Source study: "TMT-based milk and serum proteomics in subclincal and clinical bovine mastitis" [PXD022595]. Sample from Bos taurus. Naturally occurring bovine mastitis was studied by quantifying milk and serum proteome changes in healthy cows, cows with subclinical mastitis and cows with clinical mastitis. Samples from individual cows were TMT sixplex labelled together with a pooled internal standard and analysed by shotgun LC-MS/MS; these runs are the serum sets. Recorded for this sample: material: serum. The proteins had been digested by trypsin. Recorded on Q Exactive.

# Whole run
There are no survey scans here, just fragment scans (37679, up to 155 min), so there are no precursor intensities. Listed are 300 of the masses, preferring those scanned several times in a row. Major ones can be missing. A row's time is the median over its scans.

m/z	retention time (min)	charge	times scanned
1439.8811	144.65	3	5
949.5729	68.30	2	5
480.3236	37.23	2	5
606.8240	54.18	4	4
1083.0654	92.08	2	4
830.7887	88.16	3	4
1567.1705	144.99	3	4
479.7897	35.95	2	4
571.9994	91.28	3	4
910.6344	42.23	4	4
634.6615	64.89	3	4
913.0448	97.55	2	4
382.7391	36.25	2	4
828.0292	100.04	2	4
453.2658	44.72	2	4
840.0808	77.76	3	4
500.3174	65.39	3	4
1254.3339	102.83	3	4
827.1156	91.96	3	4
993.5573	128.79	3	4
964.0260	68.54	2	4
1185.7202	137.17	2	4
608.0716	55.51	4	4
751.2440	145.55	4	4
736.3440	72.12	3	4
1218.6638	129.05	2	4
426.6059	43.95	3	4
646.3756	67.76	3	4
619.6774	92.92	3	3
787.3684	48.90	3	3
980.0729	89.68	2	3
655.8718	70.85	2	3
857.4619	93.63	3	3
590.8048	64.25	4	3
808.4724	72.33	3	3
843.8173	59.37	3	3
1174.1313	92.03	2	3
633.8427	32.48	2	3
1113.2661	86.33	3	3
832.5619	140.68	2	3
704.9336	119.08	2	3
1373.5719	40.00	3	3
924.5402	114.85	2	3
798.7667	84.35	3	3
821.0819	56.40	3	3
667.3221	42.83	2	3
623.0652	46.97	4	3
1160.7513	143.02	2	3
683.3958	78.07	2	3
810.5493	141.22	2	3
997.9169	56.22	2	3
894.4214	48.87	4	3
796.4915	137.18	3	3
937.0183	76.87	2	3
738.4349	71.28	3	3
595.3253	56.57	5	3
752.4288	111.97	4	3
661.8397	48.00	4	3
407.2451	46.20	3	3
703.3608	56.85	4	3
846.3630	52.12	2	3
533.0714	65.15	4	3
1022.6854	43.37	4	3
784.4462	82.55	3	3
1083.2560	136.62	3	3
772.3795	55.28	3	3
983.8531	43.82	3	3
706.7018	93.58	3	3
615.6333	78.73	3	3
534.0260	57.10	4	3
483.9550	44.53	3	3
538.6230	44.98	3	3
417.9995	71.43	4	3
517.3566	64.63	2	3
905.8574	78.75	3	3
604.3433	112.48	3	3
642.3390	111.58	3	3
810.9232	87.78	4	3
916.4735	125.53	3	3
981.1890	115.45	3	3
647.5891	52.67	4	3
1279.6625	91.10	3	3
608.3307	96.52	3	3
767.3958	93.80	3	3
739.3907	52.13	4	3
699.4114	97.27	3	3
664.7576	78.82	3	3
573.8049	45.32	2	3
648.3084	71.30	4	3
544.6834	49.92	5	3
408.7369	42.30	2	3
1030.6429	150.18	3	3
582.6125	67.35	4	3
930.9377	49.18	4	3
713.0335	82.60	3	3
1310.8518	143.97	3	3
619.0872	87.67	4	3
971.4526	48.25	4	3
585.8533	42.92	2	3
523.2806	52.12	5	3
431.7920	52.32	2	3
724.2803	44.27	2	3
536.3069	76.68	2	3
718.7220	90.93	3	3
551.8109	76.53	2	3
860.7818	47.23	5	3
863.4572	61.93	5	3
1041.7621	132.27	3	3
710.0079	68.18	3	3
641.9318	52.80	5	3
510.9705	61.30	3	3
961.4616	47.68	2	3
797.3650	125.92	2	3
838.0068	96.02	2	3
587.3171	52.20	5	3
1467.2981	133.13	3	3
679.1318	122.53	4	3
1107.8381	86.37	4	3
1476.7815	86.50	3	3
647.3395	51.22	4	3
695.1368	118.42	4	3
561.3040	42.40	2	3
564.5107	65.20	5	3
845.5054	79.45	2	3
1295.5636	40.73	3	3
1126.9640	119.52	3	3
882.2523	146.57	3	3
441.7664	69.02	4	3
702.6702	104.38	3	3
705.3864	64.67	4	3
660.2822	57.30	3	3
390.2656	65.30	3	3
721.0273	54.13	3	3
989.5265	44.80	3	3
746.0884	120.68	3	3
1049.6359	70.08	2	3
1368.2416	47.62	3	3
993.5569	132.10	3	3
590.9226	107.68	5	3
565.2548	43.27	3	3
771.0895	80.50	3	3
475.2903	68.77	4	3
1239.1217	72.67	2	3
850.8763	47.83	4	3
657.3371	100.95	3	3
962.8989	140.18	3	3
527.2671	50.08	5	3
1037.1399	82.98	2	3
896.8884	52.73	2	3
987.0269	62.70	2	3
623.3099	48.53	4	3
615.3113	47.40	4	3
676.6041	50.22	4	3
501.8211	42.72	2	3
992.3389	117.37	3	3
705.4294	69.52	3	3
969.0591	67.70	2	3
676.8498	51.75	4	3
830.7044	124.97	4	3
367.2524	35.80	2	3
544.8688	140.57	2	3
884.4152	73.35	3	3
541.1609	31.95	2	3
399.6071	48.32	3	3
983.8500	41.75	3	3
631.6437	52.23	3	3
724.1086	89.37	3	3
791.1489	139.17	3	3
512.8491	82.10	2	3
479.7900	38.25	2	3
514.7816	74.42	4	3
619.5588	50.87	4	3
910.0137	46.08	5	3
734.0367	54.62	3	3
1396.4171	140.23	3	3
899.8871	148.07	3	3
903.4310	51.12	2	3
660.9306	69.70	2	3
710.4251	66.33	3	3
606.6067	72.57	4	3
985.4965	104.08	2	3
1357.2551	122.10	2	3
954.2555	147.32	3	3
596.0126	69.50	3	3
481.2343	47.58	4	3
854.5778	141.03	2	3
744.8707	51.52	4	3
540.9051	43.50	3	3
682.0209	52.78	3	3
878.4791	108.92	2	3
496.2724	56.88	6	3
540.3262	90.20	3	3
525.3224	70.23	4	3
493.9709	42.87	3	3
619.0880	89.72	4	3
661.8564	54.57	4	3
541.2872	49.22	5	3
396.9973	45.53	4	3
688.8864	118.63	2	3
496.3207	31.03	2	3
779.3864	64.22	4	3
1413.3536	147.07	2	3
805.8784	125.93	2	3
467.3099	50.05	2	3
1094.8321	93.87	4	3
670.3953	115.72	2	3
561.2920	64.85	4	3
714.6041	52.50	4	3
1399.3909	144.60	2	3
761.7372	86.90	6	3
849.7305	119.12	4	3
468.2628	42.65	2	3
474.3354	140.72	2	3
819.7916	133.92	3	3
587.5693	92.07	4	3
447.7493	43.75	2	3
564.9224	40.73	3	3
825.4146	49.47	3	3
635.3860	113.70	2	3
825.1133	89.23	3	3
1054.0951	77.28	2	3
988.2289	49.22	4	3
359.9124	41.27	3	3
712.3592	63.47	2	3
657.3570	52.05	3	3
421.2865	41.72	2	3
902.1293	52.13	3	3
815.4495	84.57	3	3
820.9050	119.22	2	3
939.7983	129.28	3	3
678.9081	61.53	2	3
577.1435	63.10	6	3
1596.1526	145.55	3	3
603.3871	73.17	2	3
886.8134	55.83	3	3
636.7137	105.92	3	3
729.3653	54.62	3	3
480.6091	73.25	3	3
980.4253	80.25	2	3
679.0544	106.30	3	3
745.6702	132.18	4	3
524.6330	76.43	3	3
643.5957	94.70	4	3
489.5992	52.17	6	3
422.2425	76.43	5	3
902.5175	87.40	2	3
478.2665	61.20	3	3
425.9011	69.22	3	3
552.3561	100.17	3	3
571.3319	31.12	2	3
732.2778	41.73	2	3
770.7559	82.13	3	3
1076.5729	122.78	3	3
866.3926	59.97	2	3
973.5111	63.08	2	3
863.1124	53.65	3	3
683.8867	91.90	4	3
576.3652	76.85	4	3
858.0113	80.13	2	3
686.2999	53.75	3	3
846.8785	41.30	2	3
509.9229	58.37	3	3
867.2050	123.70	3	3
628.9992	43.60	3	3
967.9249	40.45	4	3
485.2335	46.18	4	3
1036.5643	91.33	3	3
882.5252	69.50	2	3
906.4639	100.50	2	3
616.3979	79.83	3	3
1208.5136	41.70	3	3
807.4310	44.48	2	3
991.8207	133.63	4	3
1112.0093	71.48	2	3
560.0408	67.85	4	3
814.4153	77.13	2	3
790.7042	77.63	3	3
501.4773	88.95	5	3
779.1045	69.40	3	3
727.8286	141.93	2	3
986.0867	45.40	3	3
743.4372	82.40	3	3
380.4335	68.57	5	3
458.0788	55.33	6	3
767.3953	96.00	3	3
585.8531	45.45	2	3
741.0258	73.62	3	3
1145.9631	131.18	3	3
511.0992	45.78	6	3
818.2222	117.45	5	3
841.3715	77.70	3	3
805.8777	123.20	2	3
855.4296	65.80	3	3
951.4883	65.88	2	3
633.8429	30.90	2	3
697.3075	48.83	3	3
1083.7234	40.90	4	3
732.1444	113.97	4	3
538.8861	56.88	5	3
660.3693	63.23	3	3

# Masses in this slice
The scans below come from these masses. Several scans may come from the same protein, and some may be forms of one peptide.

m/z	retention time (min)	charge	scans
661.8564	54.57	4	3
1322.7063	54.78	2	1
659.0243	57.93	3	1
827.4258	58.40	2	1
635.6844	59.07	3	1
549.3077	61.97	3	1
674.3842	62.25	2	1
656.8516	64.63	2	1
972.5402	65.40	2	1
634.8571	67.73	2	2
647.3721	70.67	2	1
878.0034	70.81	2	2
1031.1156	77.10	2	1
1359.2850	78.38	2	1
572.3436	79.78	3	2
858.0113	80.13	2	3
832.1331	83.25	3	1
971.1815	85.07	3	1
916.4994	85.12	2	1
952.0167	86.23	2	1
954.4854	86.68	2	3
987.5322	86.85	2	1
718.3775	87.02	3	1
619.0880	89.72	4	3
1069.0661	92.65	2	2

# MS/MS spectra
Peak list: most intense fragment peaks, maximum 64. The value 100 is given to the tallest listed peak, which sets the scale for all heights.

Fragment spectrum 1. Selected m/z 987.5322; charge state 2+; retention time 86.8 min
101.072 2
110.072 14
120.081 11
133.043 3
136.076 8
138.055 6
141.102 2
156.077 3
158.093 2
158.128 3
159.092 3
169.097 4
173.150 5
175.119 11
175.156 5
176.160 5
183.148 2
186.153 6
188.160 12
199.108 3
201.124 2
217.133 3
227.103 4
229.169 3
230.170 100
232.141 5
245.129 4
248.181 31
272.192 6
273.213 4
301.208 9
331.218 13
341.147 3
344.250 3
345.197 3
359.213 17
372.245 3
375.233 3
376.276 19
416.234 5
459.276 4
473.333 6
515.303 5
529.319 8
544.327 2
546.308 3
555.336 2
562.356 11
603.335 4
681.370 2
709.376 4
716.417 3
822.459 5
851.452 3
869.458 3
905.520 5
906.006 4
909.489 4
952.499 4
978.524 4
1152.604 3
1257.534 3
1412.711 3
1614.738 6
Possible identities:
* (tmt)-AASSYLSLTSSDWK(tmt) [99%]
Labelled peaks:
136.076	immonium Y
159.092	immonium W
230.170	cleaved tag
273.213	a1
301.208	b1
344.250	a2
372.245	b2
376.276	y1
459.276	b3
546.308	b4
562.356	y2
709.376	b5
822.459	b6
851.452	y5
909.489	b7
952.499	y6
978.524	parent-H2O²⁺
1152.604	y8
1412.711	b12

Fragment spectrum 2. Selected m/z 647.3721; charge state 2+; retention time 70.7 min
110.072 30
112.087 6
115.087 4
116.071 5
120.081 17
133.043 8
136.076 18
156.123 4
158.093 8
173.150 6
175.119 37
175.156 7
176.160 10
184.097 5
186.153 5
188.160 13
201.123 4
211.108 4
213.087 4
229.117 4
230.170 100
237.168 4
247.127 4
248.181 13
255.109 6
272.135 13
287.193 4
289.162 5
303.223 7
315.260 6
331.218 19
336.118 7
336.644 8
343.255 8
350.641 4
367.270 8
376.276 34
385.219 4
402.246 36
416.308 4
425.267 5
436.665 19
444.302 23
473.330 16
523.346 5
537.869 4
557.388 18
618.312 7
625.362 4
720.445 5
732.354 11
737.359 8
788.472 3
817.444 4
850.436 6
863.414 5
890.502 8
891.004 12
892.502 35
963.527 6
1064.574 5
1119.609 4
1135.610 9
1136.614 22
Possible identities:
* (tmt)-TIIYGSTGRP [99%]
Labelled peaks:
112.087	immonium R-NH3
116.071	y1
136.076	immonium Y
230.170	cleaved tag
303.223	a1
331.218	b1
416.308	a2
444.302	b2
557.388	b3
720.445	b4
737.359	y7
850.436	y8
963.527	y9

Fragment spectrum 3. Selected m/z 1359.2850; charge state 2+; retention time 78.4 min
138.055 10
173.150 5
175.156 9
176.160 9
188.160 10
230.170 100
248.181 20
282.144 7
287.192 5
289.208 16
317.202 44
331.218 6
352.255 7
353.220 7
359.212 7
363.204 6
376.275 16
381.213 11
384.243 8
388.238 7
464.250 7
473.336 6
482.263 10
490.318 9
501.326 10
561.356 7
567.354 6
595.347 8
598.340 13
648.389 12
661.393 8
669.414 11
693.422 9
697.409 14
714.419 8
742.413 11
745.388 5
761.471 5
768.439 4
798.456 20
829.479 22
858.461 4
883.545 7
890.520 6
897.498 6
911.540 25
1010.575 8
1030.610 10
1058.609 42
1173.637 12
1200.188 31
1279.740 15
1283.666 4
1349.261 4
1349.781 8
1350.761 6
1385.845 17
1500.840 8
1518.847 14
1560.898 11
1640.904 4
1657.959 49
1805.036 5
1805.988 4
Possible identities:
* (tmt)-SPPSVTLFPPSK(tmt)EELSANK(tmt) with an M+2 precursor [99%]
Labelled peaks:
230.170	cleaved tag
282.144	internal-PPS
289.208	a1
317.202	b1
376.275	y1
381.213	internal-PPSV
482.263	internal-PPSVT
490.318	y2
561.356	y3
595.347	internal-PPSVTL
598.340	b4
648.389	y4
669.414	a5
697.409	b5
761.471	y5
798.456	b6
829.479	y11²⁺
883.545	a7
890.520	y6
911.540	b7
1030.610	a8
1058.609	b8
1200.188	y18²⁺
1560.898	y10
1657.959	y11
1805.036	y12

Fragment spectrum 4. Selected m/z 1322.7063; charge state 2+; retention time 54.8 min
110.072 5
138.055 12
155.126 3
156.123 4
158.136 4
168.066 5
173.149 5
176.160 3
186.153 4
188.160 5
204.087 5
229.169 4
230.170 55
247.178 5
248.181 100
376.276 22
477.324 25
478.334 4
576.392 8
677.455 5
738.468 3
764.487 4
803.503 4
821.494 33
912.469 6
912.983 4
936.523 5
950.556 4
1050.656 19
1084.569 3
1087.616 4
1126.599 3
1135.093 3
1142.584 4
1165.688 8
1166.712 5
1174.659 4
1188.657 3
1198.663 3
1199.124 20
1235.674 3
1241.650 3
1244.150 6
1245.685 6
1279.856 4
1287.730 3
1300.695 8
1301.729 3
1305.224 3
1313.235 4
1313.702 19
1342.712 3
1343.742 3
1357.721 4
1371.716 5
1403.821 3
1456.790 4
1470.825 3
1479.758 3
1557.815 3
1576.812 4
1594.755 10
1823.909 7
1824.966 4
Possible identities:
* (tmt)-SK(tmt)GSYSC(cam)EVTHEGSTVTK(tmt) [90%]
Labelled peaks:
110.072	immonium H
376.276	y1
477.324	y2
576.392	y3
677.455	y4
764.487	y5
803.503	y6-H2O
821.494	y6
912.469	b12²⁺
950.556	y7
1084.569	b16²⁺
1087.616	y8
1135.093	b17²⁺
1188.657	y9
1287.730	y10
1313.702	parent-H2O²⁺
1357.721	b8
1456.790	b9
1557.815	b10
1576.812	y12
1823.909	b12

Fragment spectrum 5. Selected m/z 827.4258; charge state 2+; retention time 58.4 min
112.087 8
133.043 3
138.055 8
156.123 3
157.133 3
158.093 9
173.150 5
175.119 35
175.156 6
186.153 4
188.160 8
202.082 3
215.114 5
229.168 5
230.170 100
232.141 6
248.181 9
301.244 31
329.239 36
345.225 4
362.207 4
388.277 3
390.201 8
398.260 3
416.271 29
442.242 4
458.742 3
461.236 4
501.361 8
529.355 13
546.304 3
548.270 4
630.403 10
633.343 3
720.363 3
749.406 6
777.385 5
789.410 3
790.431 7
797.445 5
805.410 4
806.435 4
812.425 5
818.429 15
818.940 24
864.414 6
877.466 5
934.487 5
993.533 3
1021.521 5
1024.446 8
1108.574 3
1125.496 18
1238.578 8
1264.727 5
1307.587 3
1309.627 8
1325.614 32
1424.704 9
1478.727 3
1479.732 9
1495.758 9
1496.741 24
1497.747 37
Possible identities:
* (tmt)-VSITC(cam)SGSSSNIGR [99%]
Labelled peaks:
112.087	immonium R-NH3
133.043	immonium C(cam)
158.093	y1-NH3
175.119	y1
202.082	internal-SN
215.114	y2-NH3
230.170	cleaved tag
232.141	y2
301.244	a1
329.239	b1
345.225	y3
388.277	a2
398.260	b2-H2O
416.271	b2
442.242	y4-NH3
501.361	a3
529.355	b3
546.304	y5
630.403	b4
720.363	y7
777.385	y8
790.431	b5
864.414	y9
877.466	b6
934.487	b7
1021.521	b8
1024.446	y10
1125.496	y11
1238.578	y12
1309.627	b11
1325.614	y13
1479.732	b13

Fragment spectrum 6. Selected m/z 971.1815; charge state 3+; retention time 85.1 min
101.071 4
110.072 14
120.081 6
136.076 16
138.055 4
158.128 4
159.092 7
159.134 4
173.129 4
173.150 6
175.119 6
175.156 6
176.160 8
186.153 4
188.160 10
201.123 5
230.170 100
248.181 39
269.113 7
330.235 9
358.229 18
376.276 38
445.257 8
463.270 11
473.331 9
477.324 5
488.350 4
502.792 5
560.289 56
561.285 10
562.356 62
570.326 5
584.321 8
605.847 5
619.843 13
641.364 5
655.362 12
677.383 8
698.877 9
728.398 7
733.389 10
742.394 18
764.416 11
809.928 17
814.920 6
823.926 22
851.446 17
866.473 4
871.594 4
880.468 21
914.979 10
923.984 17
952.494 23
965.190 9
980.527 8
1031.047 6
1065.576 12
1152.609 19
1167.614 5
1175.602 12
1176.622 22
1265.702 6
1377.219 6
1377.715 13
Relative to scan 1, this peptide measures about 937.47 Da heavier. The peaks in common include that scan's y1, y2, y5, y6 and y8.
Possible identities:
* (tmt)-QSN(deam)SK(tmt)YAASSYLSLTSSDWK(tmt) [99%]
Labelled peaks:
101.071	immonium Q
136.076	immonium Y
159.092	immonium W
173.129	internal-LS-CO
201.123	internal-LS
230.170	cleaved tag
330.235	a1
358.229	b1
376.276	y1
445.257	b2
502.792	b5²⁺
560.289	b3
562.356	y2
584.321	b6²⁺
619.843	b7²⁺
655.362	b8²⁺
677.383	y3
698.877	b9²⁺
733.389	b10-H2O²⁺
742.394	b10²⁺
764.416	y4
814.920	b11-H2O²⁺
823.926	b11²⁺
851.446	y5
880.468	b12²⁺
914.979	b13-H2O²⁺
923.984	b13²⁺
952.494	y6
980.527	b14²⁺
1031.047	b15²⁺
1065.576	y7
1152.609	y8
1167.614	y17-H2O²⁺
1175.602	b18²⁺
1176.622	y17²⁺
1265.702	y9

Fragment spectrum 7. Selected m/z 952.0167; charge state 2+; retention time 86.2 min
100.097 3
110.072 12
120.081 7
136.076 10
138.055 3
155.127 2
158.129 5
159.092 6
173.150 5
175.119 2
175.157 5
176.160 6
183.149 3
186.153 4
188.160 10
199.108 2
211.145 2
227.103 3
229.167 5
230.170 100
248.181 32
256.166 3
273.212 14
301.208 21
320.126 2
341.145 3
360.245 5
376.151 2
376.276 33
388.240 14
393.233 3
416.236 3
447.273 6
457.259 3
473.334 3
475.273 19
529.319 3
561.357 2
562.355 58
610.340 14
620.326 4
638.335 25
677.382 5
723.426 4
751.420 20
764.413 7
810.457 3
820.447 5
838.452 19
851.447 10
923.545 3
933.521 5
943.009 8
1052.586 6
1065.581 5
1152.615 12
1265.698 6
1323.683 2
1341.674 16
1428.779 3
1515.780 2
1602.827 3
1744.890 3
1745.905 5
Relative to scan 1, this peptide measures about 71.03 Da lighter. The peaks in common include that scan's b1, y1, y2, y5 and y8. Moved by the same mass: that scan's b3 to 388.240 (b2 here), b4 to 475.273 (b3 here), b5 to 638.335 (b4 here), b6 to 751.420 (b5 here), b7 to 838.452 (b6 here).
Possible identities:
* (tmt)-ASSYLSLTSSDWK(tmt) [99%]
Labelled peaks:
136.076	immonium Y
159.092	immonium W
230.170	cleaved tag
273.212	a1
301.208	b1
360.245	a2
376.276	y1
388.240	b2
447.273	a3
457.259	b3-H2O
475.273	b3
562.355	y2
610.340	a4
620.326	b4-H2O
638.335	b4
677.382	y3
723.426	a5
751.420	b5
764.413	y4
810.457	a6
820.447	b6-H2O
838.452	b6
851.447	y5
933.521	b7-H2O
943.009	parent-H2O²⁺
1052.586	b8
1065.581	y7
1152.615	y8
1265.698	y9
1341.674	b11
1515.780	y11
1602.827	y12

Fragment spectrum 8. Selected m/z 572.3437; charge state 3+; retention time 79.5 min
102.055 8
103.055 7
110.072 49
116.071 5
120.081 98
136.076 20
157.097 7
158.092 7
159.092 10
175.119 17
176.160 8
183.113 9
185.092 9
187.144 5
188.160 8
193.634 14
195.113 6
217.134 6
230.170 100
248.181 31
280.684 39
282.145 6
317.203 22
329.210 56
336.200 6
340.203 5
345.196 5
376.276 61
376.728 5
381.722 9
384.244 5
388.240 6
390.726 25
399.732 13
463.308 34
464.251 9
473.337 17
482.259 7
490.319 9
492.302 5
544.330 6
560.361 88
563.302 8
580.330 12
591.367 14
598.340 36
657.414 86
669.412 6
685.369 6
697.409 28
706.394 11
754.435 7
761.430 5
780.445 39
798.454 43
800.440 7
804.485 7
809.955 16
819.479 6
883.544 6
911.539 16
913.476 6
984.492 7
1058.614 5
Possible identities:
* (tmt)-SPPSVTLFPPSK(tmt) [99%]
Labelled peaks:
120.081	immonium F
157.097	internal-PS-CO
185.092	internal-PS
195.113	internal-PP
230.170	cleaved tag
280.684	y3²⁺
282.145	internal-PPS
317.203	b1
329.210	y4²⁺
376.276	y1
463.308	y2
482.259	internal-PPSVT
560.361	y3
580.330	b4-H2O
598.340	b4
657.414	y4
669.412	a5
697.409	b5
780.445	b6-H2O
798.454	b6
804.485	y5
883.544	a7
911.539	b7
1058.614	b8

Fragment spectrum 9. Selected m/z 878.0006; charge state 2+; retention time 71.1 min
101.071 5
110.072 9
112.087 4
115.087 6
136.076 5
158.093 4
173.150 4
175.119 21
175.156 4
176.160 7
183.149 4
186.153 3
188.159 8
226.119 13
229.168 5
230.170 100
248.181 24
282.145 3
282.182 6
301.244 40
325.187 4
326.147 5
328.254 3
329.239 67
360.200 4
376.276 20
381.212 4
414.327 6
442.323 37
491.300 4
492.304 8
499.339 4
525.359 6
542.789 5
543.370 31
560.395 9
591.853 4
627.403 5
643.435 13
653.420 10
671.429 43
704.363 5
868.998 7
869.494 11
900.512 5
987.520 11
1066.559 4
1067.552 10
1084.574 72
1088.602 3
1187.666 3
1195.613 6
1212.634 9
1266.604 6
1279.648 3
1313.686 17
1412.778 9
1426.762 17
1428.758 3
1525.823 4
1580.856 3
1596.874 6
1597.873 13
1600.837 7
Possible identities:
* (tmt)-VLTQPPSVSGSLGQR [99%]
Labelled peaks:
101.071	immonium Q
112.087	immonium R-NH3
158.093	y1-NH3
175.119	y1
226.119	internal-QP
230.170	cleaved tag
282.145	internal-PPS
301.244	a1
329.239	b1
360.200	y3
381.212	internal-PPSV
414.327	a2
442.323	b2
525.359	b3-H2O
542.789	y11²⁺
543.370	b3
643.435	a4
653.420	b4-H2O
671.429	b4
704.363	y7
868.998	parent-H2O²⁺
869.494	parent-NH3²⁺
987.520	y10
1066.559	y11-H2O
1067.552	y11-NH3
1084.574	y11
1195.613	y12-NH3
1212.634	y12
1313.686	y13
1426.762	y14

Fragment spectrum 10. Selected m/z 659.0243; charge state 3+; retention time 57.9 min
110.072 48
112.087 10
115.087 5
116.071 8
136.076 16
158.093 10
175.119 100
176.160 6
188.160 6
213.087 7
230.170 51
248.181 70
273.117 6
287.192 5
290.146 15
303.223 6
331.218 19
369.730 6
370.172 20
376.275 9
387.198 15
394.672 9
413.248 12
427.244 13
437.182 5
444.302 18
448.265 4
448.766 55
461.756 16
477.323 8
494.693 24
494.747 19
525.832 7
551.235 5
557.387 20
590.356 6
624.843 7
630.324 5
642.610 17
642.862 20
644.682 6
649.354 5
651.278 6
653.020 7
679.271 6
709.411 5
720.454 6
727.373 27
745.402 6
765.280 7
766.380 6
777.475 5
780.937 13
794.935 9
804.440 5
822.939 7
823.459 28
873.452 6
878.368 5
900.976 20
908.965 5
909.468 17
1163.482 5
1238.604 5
Possible identities:
* (tmt)-TIIYGNNSRPSGVPDR [99%]
Labelled peaks:
112.087	immonium R-NH3
136.076	immonium Y
158.093	y1-NH3
175.119	y1
230.170	cleaved tag
273.117	y2-NH3
290.146	y2
303.223	a1
331.218	b1
370.172	y3-NH3
387.198	y3
444.302	b2
557.387	b3
624.843	b9²⁺
630.324	y6
653.020	parent-H2O³⁺
720.454	b4
727.373	y7
745.402	b12²⁺
766.380	y14²⁺
777.475	b5
794.935	b13²⁺
900.976	b15²⁺

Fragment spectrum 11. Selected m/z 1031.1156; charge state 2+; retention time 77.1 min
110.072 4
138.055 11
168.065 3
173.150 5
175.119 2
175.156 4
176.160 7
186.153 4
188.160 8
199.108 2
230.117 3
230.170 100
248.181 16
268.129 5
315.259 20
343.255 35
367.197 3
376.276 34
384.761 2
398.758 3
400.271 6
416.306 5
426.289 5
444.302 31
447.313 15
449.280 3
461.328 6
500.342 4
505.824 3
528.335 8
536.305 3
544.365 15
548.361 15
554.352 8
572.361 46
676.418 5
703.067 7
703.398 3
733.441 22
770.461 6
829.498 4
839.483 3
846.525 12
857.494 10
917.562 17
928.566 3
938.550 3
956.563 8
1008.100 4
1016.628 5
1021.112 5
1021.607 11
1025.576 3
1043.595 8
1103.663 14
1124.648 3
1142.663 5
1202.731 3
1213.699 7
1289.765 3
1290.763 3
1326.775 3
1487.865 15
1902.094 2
Possible identities:
* (tmt)-LTQPTSVSVALGQTAK(tmt) with an M+2 precursor [99%]
Labelled peaks:
199.108	internal-PT
230.170	cleaved tag
315.259	a1
343.255	b1
376.276	y1
416.306	a2
426.289	b2-H2O
444.302	b2
447.313	y2
544.365	a3
548.361	y3
554.352	b3-H2O
572.361	b3
676.418	y4
733.441	y5
770.461	b5
829.498	y6-NH3
839.483	b6-H2O
846.525	y6
857.494	b6
917.562	y7
928.566	a7
938.550	b7-H2O
956.563	b7
1016.628	y8
1021.112	parent-H2O²⁺
1021.607	parent-NH3²⁺
1025.576	b8-H2O
1043.595	b8
1103.663	y9
1124.648	b9-H2O
1142.663	b9
1202.731	y10
1213.699	b10
1289.765	y11
1290.763	y11 iso1
1326.775	b11
1487.865	y13

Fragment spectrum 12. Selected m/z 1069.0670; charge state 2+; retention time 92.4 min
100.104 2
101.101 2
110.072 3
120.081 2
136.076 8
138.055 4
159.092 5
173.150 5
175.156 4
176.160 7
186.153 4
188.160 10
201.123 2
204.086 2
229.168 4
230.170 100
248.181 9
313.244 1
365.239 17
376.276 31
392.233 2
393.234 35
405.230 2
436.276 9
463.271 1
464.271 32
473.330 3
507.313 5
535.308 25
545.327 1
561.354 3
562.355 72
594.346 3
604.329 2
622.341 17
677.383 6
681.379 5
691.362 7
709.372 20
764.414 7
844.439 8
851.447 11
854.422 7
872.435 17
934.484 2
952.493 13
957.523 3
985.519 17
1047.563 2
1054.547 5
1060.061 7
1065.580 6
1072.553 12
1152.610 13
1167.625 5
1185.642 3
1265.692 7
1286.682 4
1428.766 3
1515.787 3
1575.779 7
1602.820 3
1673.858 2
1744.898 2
Against scan 1, this peptide measures about 163.07 Da heavier. The peaks in common include that scan's y1, y2, y5, y6 and y8. Shifted by that mass: that scan's b1 to 464.271 (b2 here), b2 to 535.308 (b3 here), b3 to 622.341 (b4 here), b4 to 709.372 (b5 here), b5 to 872.435 (b6 here).
Possible identities:
* (tmt)-YAASSYLSLTSSDWK(tmt) [99%]
Labelled peaks:
136.076	immonium Y
159.092	immonium W
201.123	internal-LS
230.170	cleaved tag
365.239	a1
376.276	y1
393.234	b1
436.276	a2
464.271	b2
507.313	a3
535.308	b3
545.327	y2-NH3
562.355	y2
594.346	a4
604.329	b4-H2O
622.341	b4
677.383	y3
681.379	a5
691.362	b5-H2O
709.372	b5
764.414	y4
844.439	a6
851.447	y5
854.422	b6-H2O
872.435	b6
934.484	y6-H2O
952.493	y6
957.523	a7
985.519	b7
1047.563	y7-H2O
1054.547	b8-H2O
1060.061	parent-H2O²⁺
1065.580	y7
1072.553	b8
1152.610	y8
1167.625	b9-H2O
1185.642	b9
1265.692	y9
1286.682	b10
1428.766	y10
1515.787	y11
1575.779	b13
1602.820	y12
1673.858	y13
1744.898	y14

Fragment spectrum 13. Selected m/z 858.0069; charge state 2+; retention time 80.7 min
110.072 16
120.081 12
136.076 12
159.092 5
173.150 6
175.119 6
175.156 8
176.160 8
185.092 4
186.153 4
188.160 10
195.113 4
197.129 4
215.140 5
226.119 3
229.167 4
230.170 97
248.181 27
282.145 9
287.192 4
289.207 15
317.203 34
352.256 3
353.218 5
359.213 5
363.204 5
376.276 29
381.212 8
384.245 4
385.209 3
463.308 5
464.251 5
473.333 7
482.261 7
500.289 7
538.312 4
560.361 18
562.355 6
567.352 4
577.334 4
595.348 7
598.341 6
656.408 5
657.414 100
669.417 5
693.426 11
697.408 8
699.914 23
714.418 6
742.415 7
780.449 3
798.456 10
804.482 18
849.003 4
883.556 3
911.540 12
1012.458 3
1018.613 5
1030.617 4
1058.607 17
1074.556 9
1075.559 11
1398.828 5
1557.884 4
Same neutral mass as scan 8, at another charge. The peaks in common include that scan's b6, b7, b8, y1, y2, y3, y4 and y5.
Possible identities:
* (tmt)-SPPSVTLFPPSK(tmt) [90%]
Labelled peaks:
120.081	immonium F
185.092	internal-PS
195.113	internal-PP
197.129	internal-TL-H2O
215.140	internal-TL
230.170	cleaved tag
282.145	internal-PPS
289.207	a1
317.203	b1
376.276	y1
381.212	internal-PPSV
385.209	internal-PSVT
463.308	y2
482.261	internal-PPSVT
560.361	y3
595.348	internal-PPSVTL
598.341	b4
657.414	y4
669.417	a5
697.408	b5
699.914	y11²⁺
780.449	b6-H2O
798.456	b6
804.482	y5
849.003	parent-H2O²⁺
911.540	b7
1018.613	y7
1030.617	a8
1058.607	b8
1398.828	y11

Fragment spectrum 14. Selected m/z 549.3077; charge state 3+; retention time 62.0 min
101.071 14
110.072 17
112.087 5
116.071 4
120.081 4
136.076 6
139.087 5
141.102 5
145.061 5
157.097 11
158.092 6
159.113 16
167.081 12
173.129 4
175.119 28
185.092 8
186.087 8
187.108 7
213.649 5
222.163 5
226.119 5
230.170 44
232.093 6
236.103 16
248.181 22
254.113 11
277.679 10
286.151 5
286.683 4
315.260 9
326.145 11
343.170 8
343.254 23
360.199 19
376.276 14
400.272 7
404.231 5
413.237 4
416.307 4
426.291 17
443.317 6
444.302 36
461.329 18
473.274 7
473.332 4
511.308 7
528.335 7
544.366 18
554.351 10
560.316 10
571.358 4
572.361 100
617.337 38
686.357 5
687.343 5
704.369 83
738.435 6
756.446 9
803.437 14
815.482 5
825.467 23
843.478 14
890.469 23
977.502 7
Possible identities:
* (tmt)-LTQPSSVSGSLGQR [99%]
Labelled peaks:
101.071	immonium Q
112.087	immonium R-NH3
145.061	internal-SG
157.097	internal-PS-CO
158.092	y1-NH3
159.113	internal-SV-CO
167.081	internal-PS-H2O
175.119	y1
185.092	internal-PS
186.087	internal-GQ
187.108	internal-SV
226.119	internal-QP
230.170	cleaved tag
232.093	internal-SGS
286.151	y2-NH3
315.260	a1
343.170	y3-NH3
343.254	b1
360.199	y3
416.307	a2
426.291	b2-H2O
444.302	b2
544.366	a3
554.351	b3-H2O
560.316	y5
572.361	b3
617.337	y6
686.357	y7-H2O
687.343	y7-NH3
704.369	y7
738.435	b5-H2O
756.446	b5
803.437	y8
815.482	a6
825.467	b6-H2O
843.478	b6
890.469	y9
977.502	y10

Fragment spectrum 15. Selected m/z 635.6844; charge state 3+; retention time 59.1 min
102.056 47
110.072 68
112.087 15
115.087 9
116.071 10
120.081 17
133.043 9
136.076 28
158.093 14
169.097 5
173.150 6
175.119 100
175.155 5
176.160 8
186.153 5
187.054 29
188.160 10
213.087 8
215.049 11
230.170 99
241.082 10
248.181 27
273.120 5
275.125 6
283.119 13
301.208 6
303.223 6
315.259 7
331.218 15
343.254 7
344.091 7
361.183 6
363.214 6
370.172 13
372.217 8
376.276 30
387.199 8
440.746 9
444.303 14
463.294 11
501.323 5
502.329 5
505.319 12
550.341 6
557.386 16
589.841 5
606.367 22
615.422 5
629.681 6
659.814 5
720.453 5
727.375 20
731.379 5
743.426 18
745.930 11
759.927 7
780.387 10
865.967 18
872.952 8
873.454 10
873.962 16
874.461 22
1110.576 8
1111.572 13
Compared with scan 2, this peptide measures about 611.30 Da heavier. Recurring here: that scan's b1, b2, b3 and b4. Moved by the same mass: scan 2's y1 to 727.375 (y7 here).
Possible identities:
* (tmt)-TIIYGSTGRPSGVPDR [90%]
Labelled peaks:
112.087	immonium R-NH3
136.076	immonium Y
158.093	y1-NH3
175.119	y1
230.170	cleaved tag
273.120	y2-NH3
303.223	a1
331.218	b1
370.172	y3-NH3
387.199	y3
444.303	b2
557.386	b3
589.841	b9²⁺
629.681	parent-H2O³⁺
720.453	b4
727.375	y7
731.379	y14²⁺
759.927	b13²⁺
865.967	b15²⁺
1110.576	y11-H2O

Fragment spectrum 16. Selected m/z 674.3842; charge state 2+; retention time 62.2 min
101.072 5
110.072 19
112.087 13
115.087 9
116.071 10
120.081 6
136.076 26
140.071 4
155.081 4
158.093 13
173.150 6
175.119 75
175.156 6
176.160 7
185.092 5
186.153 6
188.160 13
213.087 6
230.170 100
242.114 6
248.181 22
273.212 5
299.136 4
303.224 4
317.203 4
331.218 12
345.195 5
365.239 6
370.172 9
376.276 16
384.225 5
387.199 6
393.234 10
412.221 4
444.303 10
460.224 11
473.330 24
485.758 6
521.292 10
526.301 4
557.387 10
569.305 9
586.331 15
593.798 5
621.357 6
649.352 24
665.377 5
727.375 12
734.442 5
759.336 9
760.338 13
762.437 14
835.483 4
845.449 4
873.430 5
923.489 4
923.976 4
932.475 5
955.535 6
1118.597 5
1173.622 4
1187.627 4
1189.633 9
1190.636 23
Possible identities:
* (tmt)-YQQIPGSGLR [98%]
Labelled peaks:
101.072	immonium Q
112.087	immonium R-NH3
136.076	immonium Y
158.093	y1-NH3
175.119	y1
230.170	cleaved tag
242.114	internal-PGS
299.136	internal-PGSG
365.239	a1
393.234	b1
412.221	internal-PGSGL
521.292	b2
569.305	y6-NH3
586.331	y6
621.357	a3
649.352	b3
665.377	parent-H2O²⁺
734.442	a4
762.437	b4
955.535	y9

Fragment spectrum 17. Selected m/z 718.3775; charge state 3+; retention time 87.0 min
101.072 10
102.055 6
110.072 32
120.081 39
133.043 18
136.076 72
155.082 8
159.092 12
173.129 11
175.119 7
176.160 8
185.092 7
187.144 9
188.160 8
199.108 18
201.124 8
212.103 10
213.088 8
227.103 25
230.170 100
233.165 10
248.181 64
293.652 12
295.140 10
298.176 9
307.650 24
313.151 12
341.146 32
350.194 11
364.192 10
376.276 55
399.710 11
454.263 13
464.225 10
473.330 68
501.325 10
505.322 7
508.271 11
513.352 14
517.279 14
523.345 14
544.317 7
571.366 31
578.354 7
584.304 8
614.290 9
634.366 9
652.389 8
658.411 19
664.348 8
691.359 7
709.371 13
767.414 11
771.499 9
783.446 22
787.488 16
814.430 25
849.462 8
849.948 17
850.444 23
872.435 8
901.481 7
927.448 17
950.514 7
Possible identities:
* (tmt)-YAASSYLSLTSSDW(ox)K(tmt) [40%]
Labelled peaks:
136.076	immonium Y
159.092	immonium W
230.170	cleaved tag
376.276	y1
578.354	y2
691.359	b5-H2O
709.371	b5
872.435	b6

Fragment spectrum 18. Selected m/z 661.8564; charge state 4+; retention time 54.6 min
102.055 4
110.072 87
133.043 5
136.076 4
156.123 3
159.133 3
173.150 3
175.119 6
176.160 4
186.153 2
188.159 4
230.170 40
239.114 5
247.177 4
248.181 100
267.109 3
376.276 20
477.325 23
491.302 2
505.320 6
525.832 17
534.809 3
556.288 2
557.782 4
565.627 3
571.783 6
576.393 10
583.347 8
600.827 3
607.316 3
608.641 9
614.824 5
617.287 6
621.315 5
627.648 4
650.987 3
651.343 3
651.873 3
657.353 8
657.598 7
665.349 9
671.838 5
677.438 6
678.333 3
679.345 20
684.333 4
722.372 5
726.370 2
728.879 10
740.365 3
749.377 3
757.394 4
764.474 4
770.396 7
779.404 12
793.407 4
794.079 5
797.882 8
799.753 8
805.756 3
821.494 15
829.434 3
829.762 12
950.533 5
The same neutral mass as scan 4, in a different charge state and at about the same time. The peaks in common include that scan's y1, y2, y3, y5 and y6.
Possible identities:
* (tmt)-SK(tmt)GSYSC(cam)EVTHEGSTVTK(tmt) [90%]
Labelled peaks:
102.055	immonium E
110.072	immonium H
133.043	immonium C(cam)
136.076	immonium Y
230.170	cleaved tag
239.114	internal-TH
267.109	internal-HE
376.276	y1
477.325	y2
534.809	b6²⁺
565.627	b11³⁺
576.393	y3
608.641	b12³⁺
614.824	b7²⁺
627.648	b13³⁺
657.353	parent-H2O⁴⁺
657.598	parent-NH3⁴⁺
677.438	y4
679.345	b8²⁺
728.879	b9²⁺
764.474	y5
770.396	b10-H2O²⁺
779.404	b10²⁺
821.494	y6
950.533	y7

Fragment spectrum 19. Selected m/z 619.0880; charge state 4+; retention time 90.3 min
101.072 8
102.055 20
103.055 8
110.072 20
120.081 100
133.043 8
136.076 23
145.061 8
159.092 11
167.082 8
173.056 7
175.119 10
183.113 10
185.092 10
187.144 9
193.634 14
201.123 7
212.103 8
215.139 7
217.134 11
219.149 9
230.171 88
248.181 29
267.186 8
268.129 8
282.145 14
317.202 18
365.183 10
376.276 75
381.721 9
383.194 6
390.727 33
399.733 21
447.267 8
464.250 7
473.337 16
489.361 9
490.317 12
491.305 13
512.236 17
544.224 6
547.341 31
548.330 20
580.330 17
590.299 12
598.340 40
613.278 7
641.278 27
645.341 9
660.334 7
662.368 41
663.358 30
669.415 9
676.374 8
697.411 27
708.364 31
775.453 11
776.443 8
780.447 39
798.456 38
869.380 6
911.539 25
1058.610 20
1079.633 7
Possible identities:
* (tmt)-SPPSVTLFPPSTEELN(deam)GNK(tmt) [60%]
* (tmt)-SPPSVTLFPPSTEELNGN(deam)K(tmt) [35%]
Same sequence; the site is what is uncertain.
Labelled peaks (top candidate):
102.055	immonium E
120.081	immonium F
145.061	internal-N(deam)G-CO
167.082	internal-PS-H2O
173.056	internal-N(deam)G
183.113	internal-VT-H2O
185.092	internal-PS
187.144	internal-TL-CO
201.123	internal-VT
215.139	internal-TL
230.171	cleaved tag
282.145	internal-PPS
317.202	b1
376.276	y1
383.194	internal-PPST
490.317	y2
512.236	internal-PPSTE
544.224	internal-PSTEE
547.341	y3
580.330	b4-H2O
598.340	b4
641.278	internal-PPSTEE
645.341	y4-NH3
662.368	y4
669.415	a5
697.411	b5
708.364	y11²⁺
775.453	y5
780.447	b6-H2O
798.456	b6
911.539	b7
1058.610	b8

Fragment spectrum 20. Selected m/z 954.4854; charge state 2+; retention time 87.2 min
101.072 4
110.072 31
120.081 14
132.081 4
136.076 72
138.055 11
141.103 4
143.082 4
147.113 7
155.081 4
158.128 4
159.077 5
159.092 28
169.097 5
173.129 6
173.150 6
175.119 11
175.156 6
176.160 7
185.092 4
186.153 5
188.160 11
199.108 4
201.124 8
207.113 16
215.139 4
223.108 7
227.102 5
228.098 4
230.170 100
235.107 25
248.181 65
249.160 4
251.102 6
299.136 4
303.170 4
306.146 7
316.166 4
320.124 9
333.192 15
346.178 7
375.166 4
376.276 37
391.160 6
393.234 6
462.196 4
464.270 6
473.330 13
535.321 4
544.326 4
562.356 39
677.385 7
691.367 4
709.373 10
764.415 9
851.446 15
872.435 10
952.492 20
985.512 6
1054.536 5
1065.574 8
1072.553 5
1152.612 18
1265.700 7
Compared with scan 12, this peptide measures about 229.16 Da lighter. Shared peaks include that scan's y2, y3, y4, y5, y6, y7, y8 and y9. Shifted by that mass: that scan's b2 to 235.107, b3 to 306.146.
Possible identities:
* YAASSYLSLTSSDWK(tmt) [99%]
Labelled peaks:
136.076	immonium Y
159.092	immonium W
207.113	a2
230.170	cleaved tag
235.107	b2
306.146	b3
375.166	b4-H2O
376.276	y1
462.196	b5-H2O
562.356	y2
677.385	y3
764.415	y4
851.446	y5
952.492	y6
1065.574	y7
1152.612	y8
1265.700	y9

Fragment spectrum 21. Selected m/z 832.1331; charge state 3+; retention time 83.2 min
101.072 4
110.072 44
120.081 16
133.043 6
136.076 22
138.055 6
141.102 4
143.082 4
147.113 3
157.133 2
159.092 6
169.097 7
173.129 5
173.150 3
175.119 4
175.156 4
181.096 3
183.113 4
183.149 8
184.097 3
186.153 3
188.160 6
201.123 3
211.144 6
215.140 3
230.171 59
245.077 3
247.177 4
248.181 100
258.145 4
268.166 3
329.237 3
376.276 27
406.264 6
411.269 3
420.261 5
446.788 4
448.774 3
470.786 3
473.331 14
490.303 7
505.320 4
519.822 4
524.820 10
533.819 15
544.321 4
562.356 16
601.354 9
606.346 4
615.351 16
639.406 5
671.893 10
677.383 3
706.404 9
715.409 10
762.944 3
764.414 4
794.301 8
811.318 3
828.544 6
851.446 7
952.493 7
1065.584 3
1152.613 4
Compared with scan 12, the neutral mass is about 357.26 Da heavier. The peaks in common include scan 12's y1, y2, y3, y4, y5, y6, y7 and y8.
Possible identities:
* (tmt)-K(tmt)YAASSYLSLTSSDWK(tmt) [99%]
Labelled peaks:
136.076	immonium Y
159.092	immonium W
230.171	cleaved tag
376.276	y1
411.269	b3²⁺
446.788	b4²⁺
490.303	b5²⁺
533.819	b6²⁺
562.356	y2
606.346	b7-H2O²⁺
615.351	b7²⁺
671.893	b8²⁺
677.383	y3
706.404	b9-H2O²⁺
715.409	b9²⁺
762.944	b10-H2O²⁺
764.414	y4
851.446	y5
952.493	y6
1065.584	y7
1152.613	y8

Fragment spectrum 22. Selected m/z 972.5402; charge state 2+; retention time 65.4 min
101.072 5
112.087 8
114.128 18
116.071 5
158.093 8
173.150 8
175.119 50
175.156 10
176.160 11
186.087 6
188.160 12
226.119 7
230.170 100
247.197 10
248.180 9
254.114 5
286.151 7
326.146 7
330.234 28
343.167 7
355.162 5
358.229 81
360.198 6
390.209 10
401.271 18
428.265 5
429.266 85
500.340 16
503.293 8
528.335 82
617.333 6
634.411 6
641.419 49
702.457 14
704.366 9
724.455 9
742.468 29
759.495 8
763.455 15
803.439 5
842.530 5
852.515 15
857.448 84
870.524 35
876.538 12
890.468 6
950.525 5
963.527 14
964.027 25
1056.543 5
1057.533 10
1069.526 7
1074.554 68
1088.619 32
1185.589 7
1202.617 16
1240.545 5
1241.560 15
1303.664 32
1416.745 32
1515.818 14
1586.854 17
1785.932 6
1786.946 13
Relative to scan 14, this peptide measures about 298.16 Da heavier. The peaks in common include that scan's y1, y3, y6, y7, y8 and y9. Moved by the same mass: that scan's b1 to 641.419 (b4 here), b2 to 742.468 (b5 here), b3 to 870.524 (b6 here).
Possible identities:
* (tmt)-QAVLTQPSSVSGSLGQR [99%]
Labelled peaks:
101.072	immonium Q
112.087	immonium R-NH3
158.093	y1-NH3
175.119	y1
186.087	internal-GQ
226.119	internal-QP
230.170	cleaved tag
286.151	y2-NH3
330.234	a1
358.229	b1
360.198	y3
401.271	a2
429.266	b2
500.340	a3
528.335	b3
617.333	y6
641.419	b4
704.366	y7
724.455	b5-H2O
742.468	b5
803.439	y8
842.530	a6
852.515	b6-H2O
870.524	b6
890.468	y9
963.527	parent-H2O²⁺
964.027	parent-NH3²⁺
1056.543	y11-H2O
1057.533	y11-NH3
1074.554	y11
1185.589	y12-NH3
1202.617	y12
1303.664	y13
1416.745	y14
1515.818	y15
1586.854	y16

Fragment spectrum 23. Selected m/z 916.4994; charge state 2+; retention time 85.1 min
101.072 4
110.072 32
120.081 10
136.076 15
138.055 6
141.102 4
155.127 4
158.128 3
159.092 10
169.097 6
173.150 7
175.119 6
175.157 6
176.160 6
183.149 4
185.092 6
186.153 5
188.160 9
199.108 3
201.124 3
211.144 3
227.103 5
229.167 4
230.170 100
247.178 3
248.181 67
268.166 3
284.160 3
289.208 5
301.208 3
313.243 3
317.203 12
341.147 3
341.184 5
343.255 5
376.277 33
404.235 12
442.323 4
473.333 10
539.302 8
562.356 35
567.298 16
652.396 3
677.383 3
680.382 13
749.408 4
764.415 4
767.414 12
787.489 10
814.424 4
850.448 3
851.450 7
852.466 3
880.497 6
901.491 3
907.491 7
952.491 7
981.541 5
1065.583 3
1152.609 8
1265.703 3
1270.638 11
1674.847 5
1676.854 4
Against scan 7, the neutral mass is about 71.03 Da lighter. Shared peaks include that scan's y1, y2, y3, y4, y5, y7, y8 and y9. Shifted by that mass: that scan's b2 to 317.203 (b1 here), b3 to 404.235 (b2 here), b4 to 567.298 (b3 here), b5 to 680.382 (b4 here), b6 to 767.414 (b5 here).
Possible identities:
* (tmt)-SSYLSLTSSDWK(tmt) [99%]
Labelled peaks:
136.076	immonium Y
159.092	immonium W
230.170	cleaved tag
289.208	a1
317.203	b1
376.277	y1
404.235	b2
539.302	a3
562.356	y2
567.298	b3
677.383	y3
680.382	b4
749.408	b5-H2O
764.415	y4
767.414	b5
851.450	y5
880.497	b6
907.491	parent-H2O²⁺
952.491	y6
981.541	b7
1065.583	y7
1152.609	y8
1265.703	y9
1270.638	b10

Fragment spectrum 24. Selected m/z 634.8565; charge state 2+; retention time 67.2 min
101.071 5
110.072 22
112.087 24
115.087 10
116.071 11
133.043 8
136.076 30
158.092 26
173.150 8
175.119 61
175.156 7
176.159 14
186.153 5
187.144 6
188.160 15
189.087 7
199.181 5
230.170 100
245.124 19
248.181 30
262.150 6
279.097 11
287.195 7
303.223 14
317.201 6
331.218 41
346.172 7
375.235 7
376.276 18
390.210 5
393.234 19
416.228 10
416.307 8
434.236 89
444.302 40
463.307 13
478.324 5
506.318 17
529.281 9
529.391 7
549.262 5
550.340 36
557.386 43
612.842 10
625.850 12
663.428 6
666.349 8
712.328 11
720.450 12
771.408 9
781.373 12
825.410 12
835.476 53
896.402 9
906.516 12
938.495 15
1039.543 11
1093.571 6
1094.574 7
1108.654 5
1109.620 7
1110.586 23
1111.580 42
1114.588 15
Possible identities:
* (tmt)-TLIYDATSR [40%]
* (tmt)-TLIYADTSR [35%]
The peaks leave doubt about the order of one residue pair.
Labelled peaks (top candidate):
112.087	immonium R-NH3
136.076	immonium Y
158.092	y1-NH3
175.119	y1
189.087	internal-TS
230.170	cleaved tag
245.124	y2-NH3
262.150	y2
279.097	internal-YD
303.223	a1
331.218	b1
346.172	y3-NH3
416.228	y4-H2O
416.307	a2
434.236	y4
444.302	b2
529.391	a3
549.262	y5
557.386	b3
625.850	parent-H2O²⁺
712.328	y6
720.450	b4
825.410	y7
835.476	b5
906.516	b6
938.495	y8
Another precursor seems to contribute: (tmt)-YIC(cam)DNQDTISSK(tmt)/3 at m/z 634.66, with y1 376.276, y2 463.307, b2 506.318, y3 550.340, y4 663.428, b3 666.349, b4 781.373

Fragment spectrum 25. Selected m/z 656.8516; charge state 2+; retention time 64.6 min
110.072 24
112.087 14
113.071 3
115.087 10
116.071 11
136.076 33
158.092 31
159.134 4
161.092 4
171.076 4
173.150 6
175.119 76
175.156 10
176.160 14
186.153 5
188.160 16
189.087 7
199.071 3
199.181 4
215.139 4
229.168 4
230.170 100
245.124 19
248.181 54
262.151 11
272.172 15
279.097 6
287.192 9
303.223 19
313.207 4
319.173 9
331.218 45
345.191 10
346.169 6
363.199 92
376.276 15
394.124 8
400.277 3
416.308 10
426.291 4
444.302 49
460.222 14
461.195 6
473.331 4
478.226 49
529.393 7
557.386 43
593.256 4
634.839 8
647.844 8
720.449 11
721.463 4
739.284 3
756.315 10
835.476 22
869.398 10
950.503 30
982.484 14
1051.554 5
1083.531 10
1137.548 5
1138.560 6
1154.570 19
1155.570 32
Possible identities:
* (tmt)-TLIYDDTSR [99%]
Labelled peaks:
112.087	immonium R-NH3
136.076	immonium Y
158.092	y1-NH3
161.092	internal-TS-CO
171.076	internal-TS-H2O
175.119	y1
189.087	internal-TS
230.170	cleaved tag
245.124	y2-NH3
262.151	y2
279.097	internal-YD
303.223	a1
331.218	b1
345.191	y3-H2O
346.169	y3-NH3
363.199	y3
394.124	internal-YDD
416.308	a2
426.291	b2-H2O
444.302	b2
461.195	y4-NH3
478.226	y4
529.393	a3
557.386	b3
593.256	y5
647.844	parent-H2O²⁺
720.449	b4
739.284	y6-NH3
756.315	y6
835.476	b5
869.398	y7
950.503	b6
982.484	y8
1051.554	b7

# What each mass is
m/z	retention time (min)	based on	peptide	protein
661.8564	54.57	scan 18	(tmt)-SK(tmt)GSYSC(cam)EVTHEGSTVTK(tmt)	IGL@
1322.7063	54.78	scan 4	(tmt)-SK(tmt)GSYSC(cam)EVTHEGSTVTK(tmt)	IGL@
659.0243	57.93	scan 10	(tmt)-TIIYGNNSRPSGVPDR	a variant or close relative of IGL@
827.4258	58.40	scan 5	(tmt)-VSITC(cam)SGSSSNIGR	a variant or close relative of IGL@
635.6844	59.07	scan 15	(tmt)-TIIYGSTGRPSGVPDR	a variant or close relative of IGL@
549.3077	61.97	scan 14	(tmt)-LTQPSSVSGSLGQR	IGL@
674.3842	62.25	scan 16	(tmt)-YQQIPGSGLR	a variant or close relative of IGL@
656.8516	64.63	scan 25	(tmt)-TLIYDDTSR	a variant or close relative of IGL@
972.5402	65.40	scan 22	(tmt)-QAVLTQPSSVSGSLGQR	IGL@
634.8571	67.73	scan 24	(tmt)-TLIYDATSR (only a guess)	-
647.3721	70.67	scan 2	(tmt)-TIIYGSTGRP	a variant or close relative of IGL@
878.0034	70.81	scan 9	(tmt)-VLTQPPSVSGSLGQR	a variant or close relative of IGL@
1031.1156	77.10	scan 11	(tmt)-LTQPTSVSVALGQTAK(tmt) with an M+2 precursor	a variant or close relative of IGL@
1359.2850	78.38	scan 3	(tmt)-SPPSVTLFPPSK(tmt)EELSANK(tmt) with an M+2 precursor	a variant or close relative of IGL@
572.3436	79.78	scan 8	(tmt)-SPPSVTLFPPSK(tmt)	a variant or close relative of IGL@
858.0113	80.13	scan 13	(tmt)-SPPSVTLFPPSK(tmt)	a variant or close relative of IGL@
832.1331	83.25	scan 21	(tmt)-K(tmt)YAASSYLSLTSSDWK(tmt)	IGL@
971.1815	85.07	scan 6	(tmt)-QSN(deam)SK(tmt)YAASSYLSLTSSDWK(tmt)	IGL@
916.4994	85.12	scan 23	(tmt)-SSYLSLTSSDWK(tmt)	IGL@
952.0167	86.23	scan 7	(tmt)-ASSYLSLTSSDWK(tmt)	IGL@
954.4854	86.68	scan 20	YAASSYLSLTSSDWK(tmt)	IGL@
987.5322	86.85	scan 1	(tmt)-AASSYLSLTSSDWK(tmt)	IGL@
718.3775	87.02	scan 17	(tmt)-YAASSYLSLTSSDW(ox)K(tmt) (only a guess)	IGL@, if the peptide is right
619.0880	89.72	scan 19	(tmt)-SPPSVTLFPPSTEELN(deam)GNK(tmt) (site uncertain)	IGL@
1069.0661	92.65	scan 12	(tmt)-YAASSYLSLTSSDWK(tmt)	IGL@

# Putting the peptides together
- Scans 1, 2, 3, 4, 5, 6, 7, 8, 9, 10, 11, 12, 13, 14, 15, 16, 18, 19, 20, 21, 22, 23 and 25: 20 peptides of IGL@ protein (IGL@, Q3T101) or of its close relatives. Scan 17 may belong here too.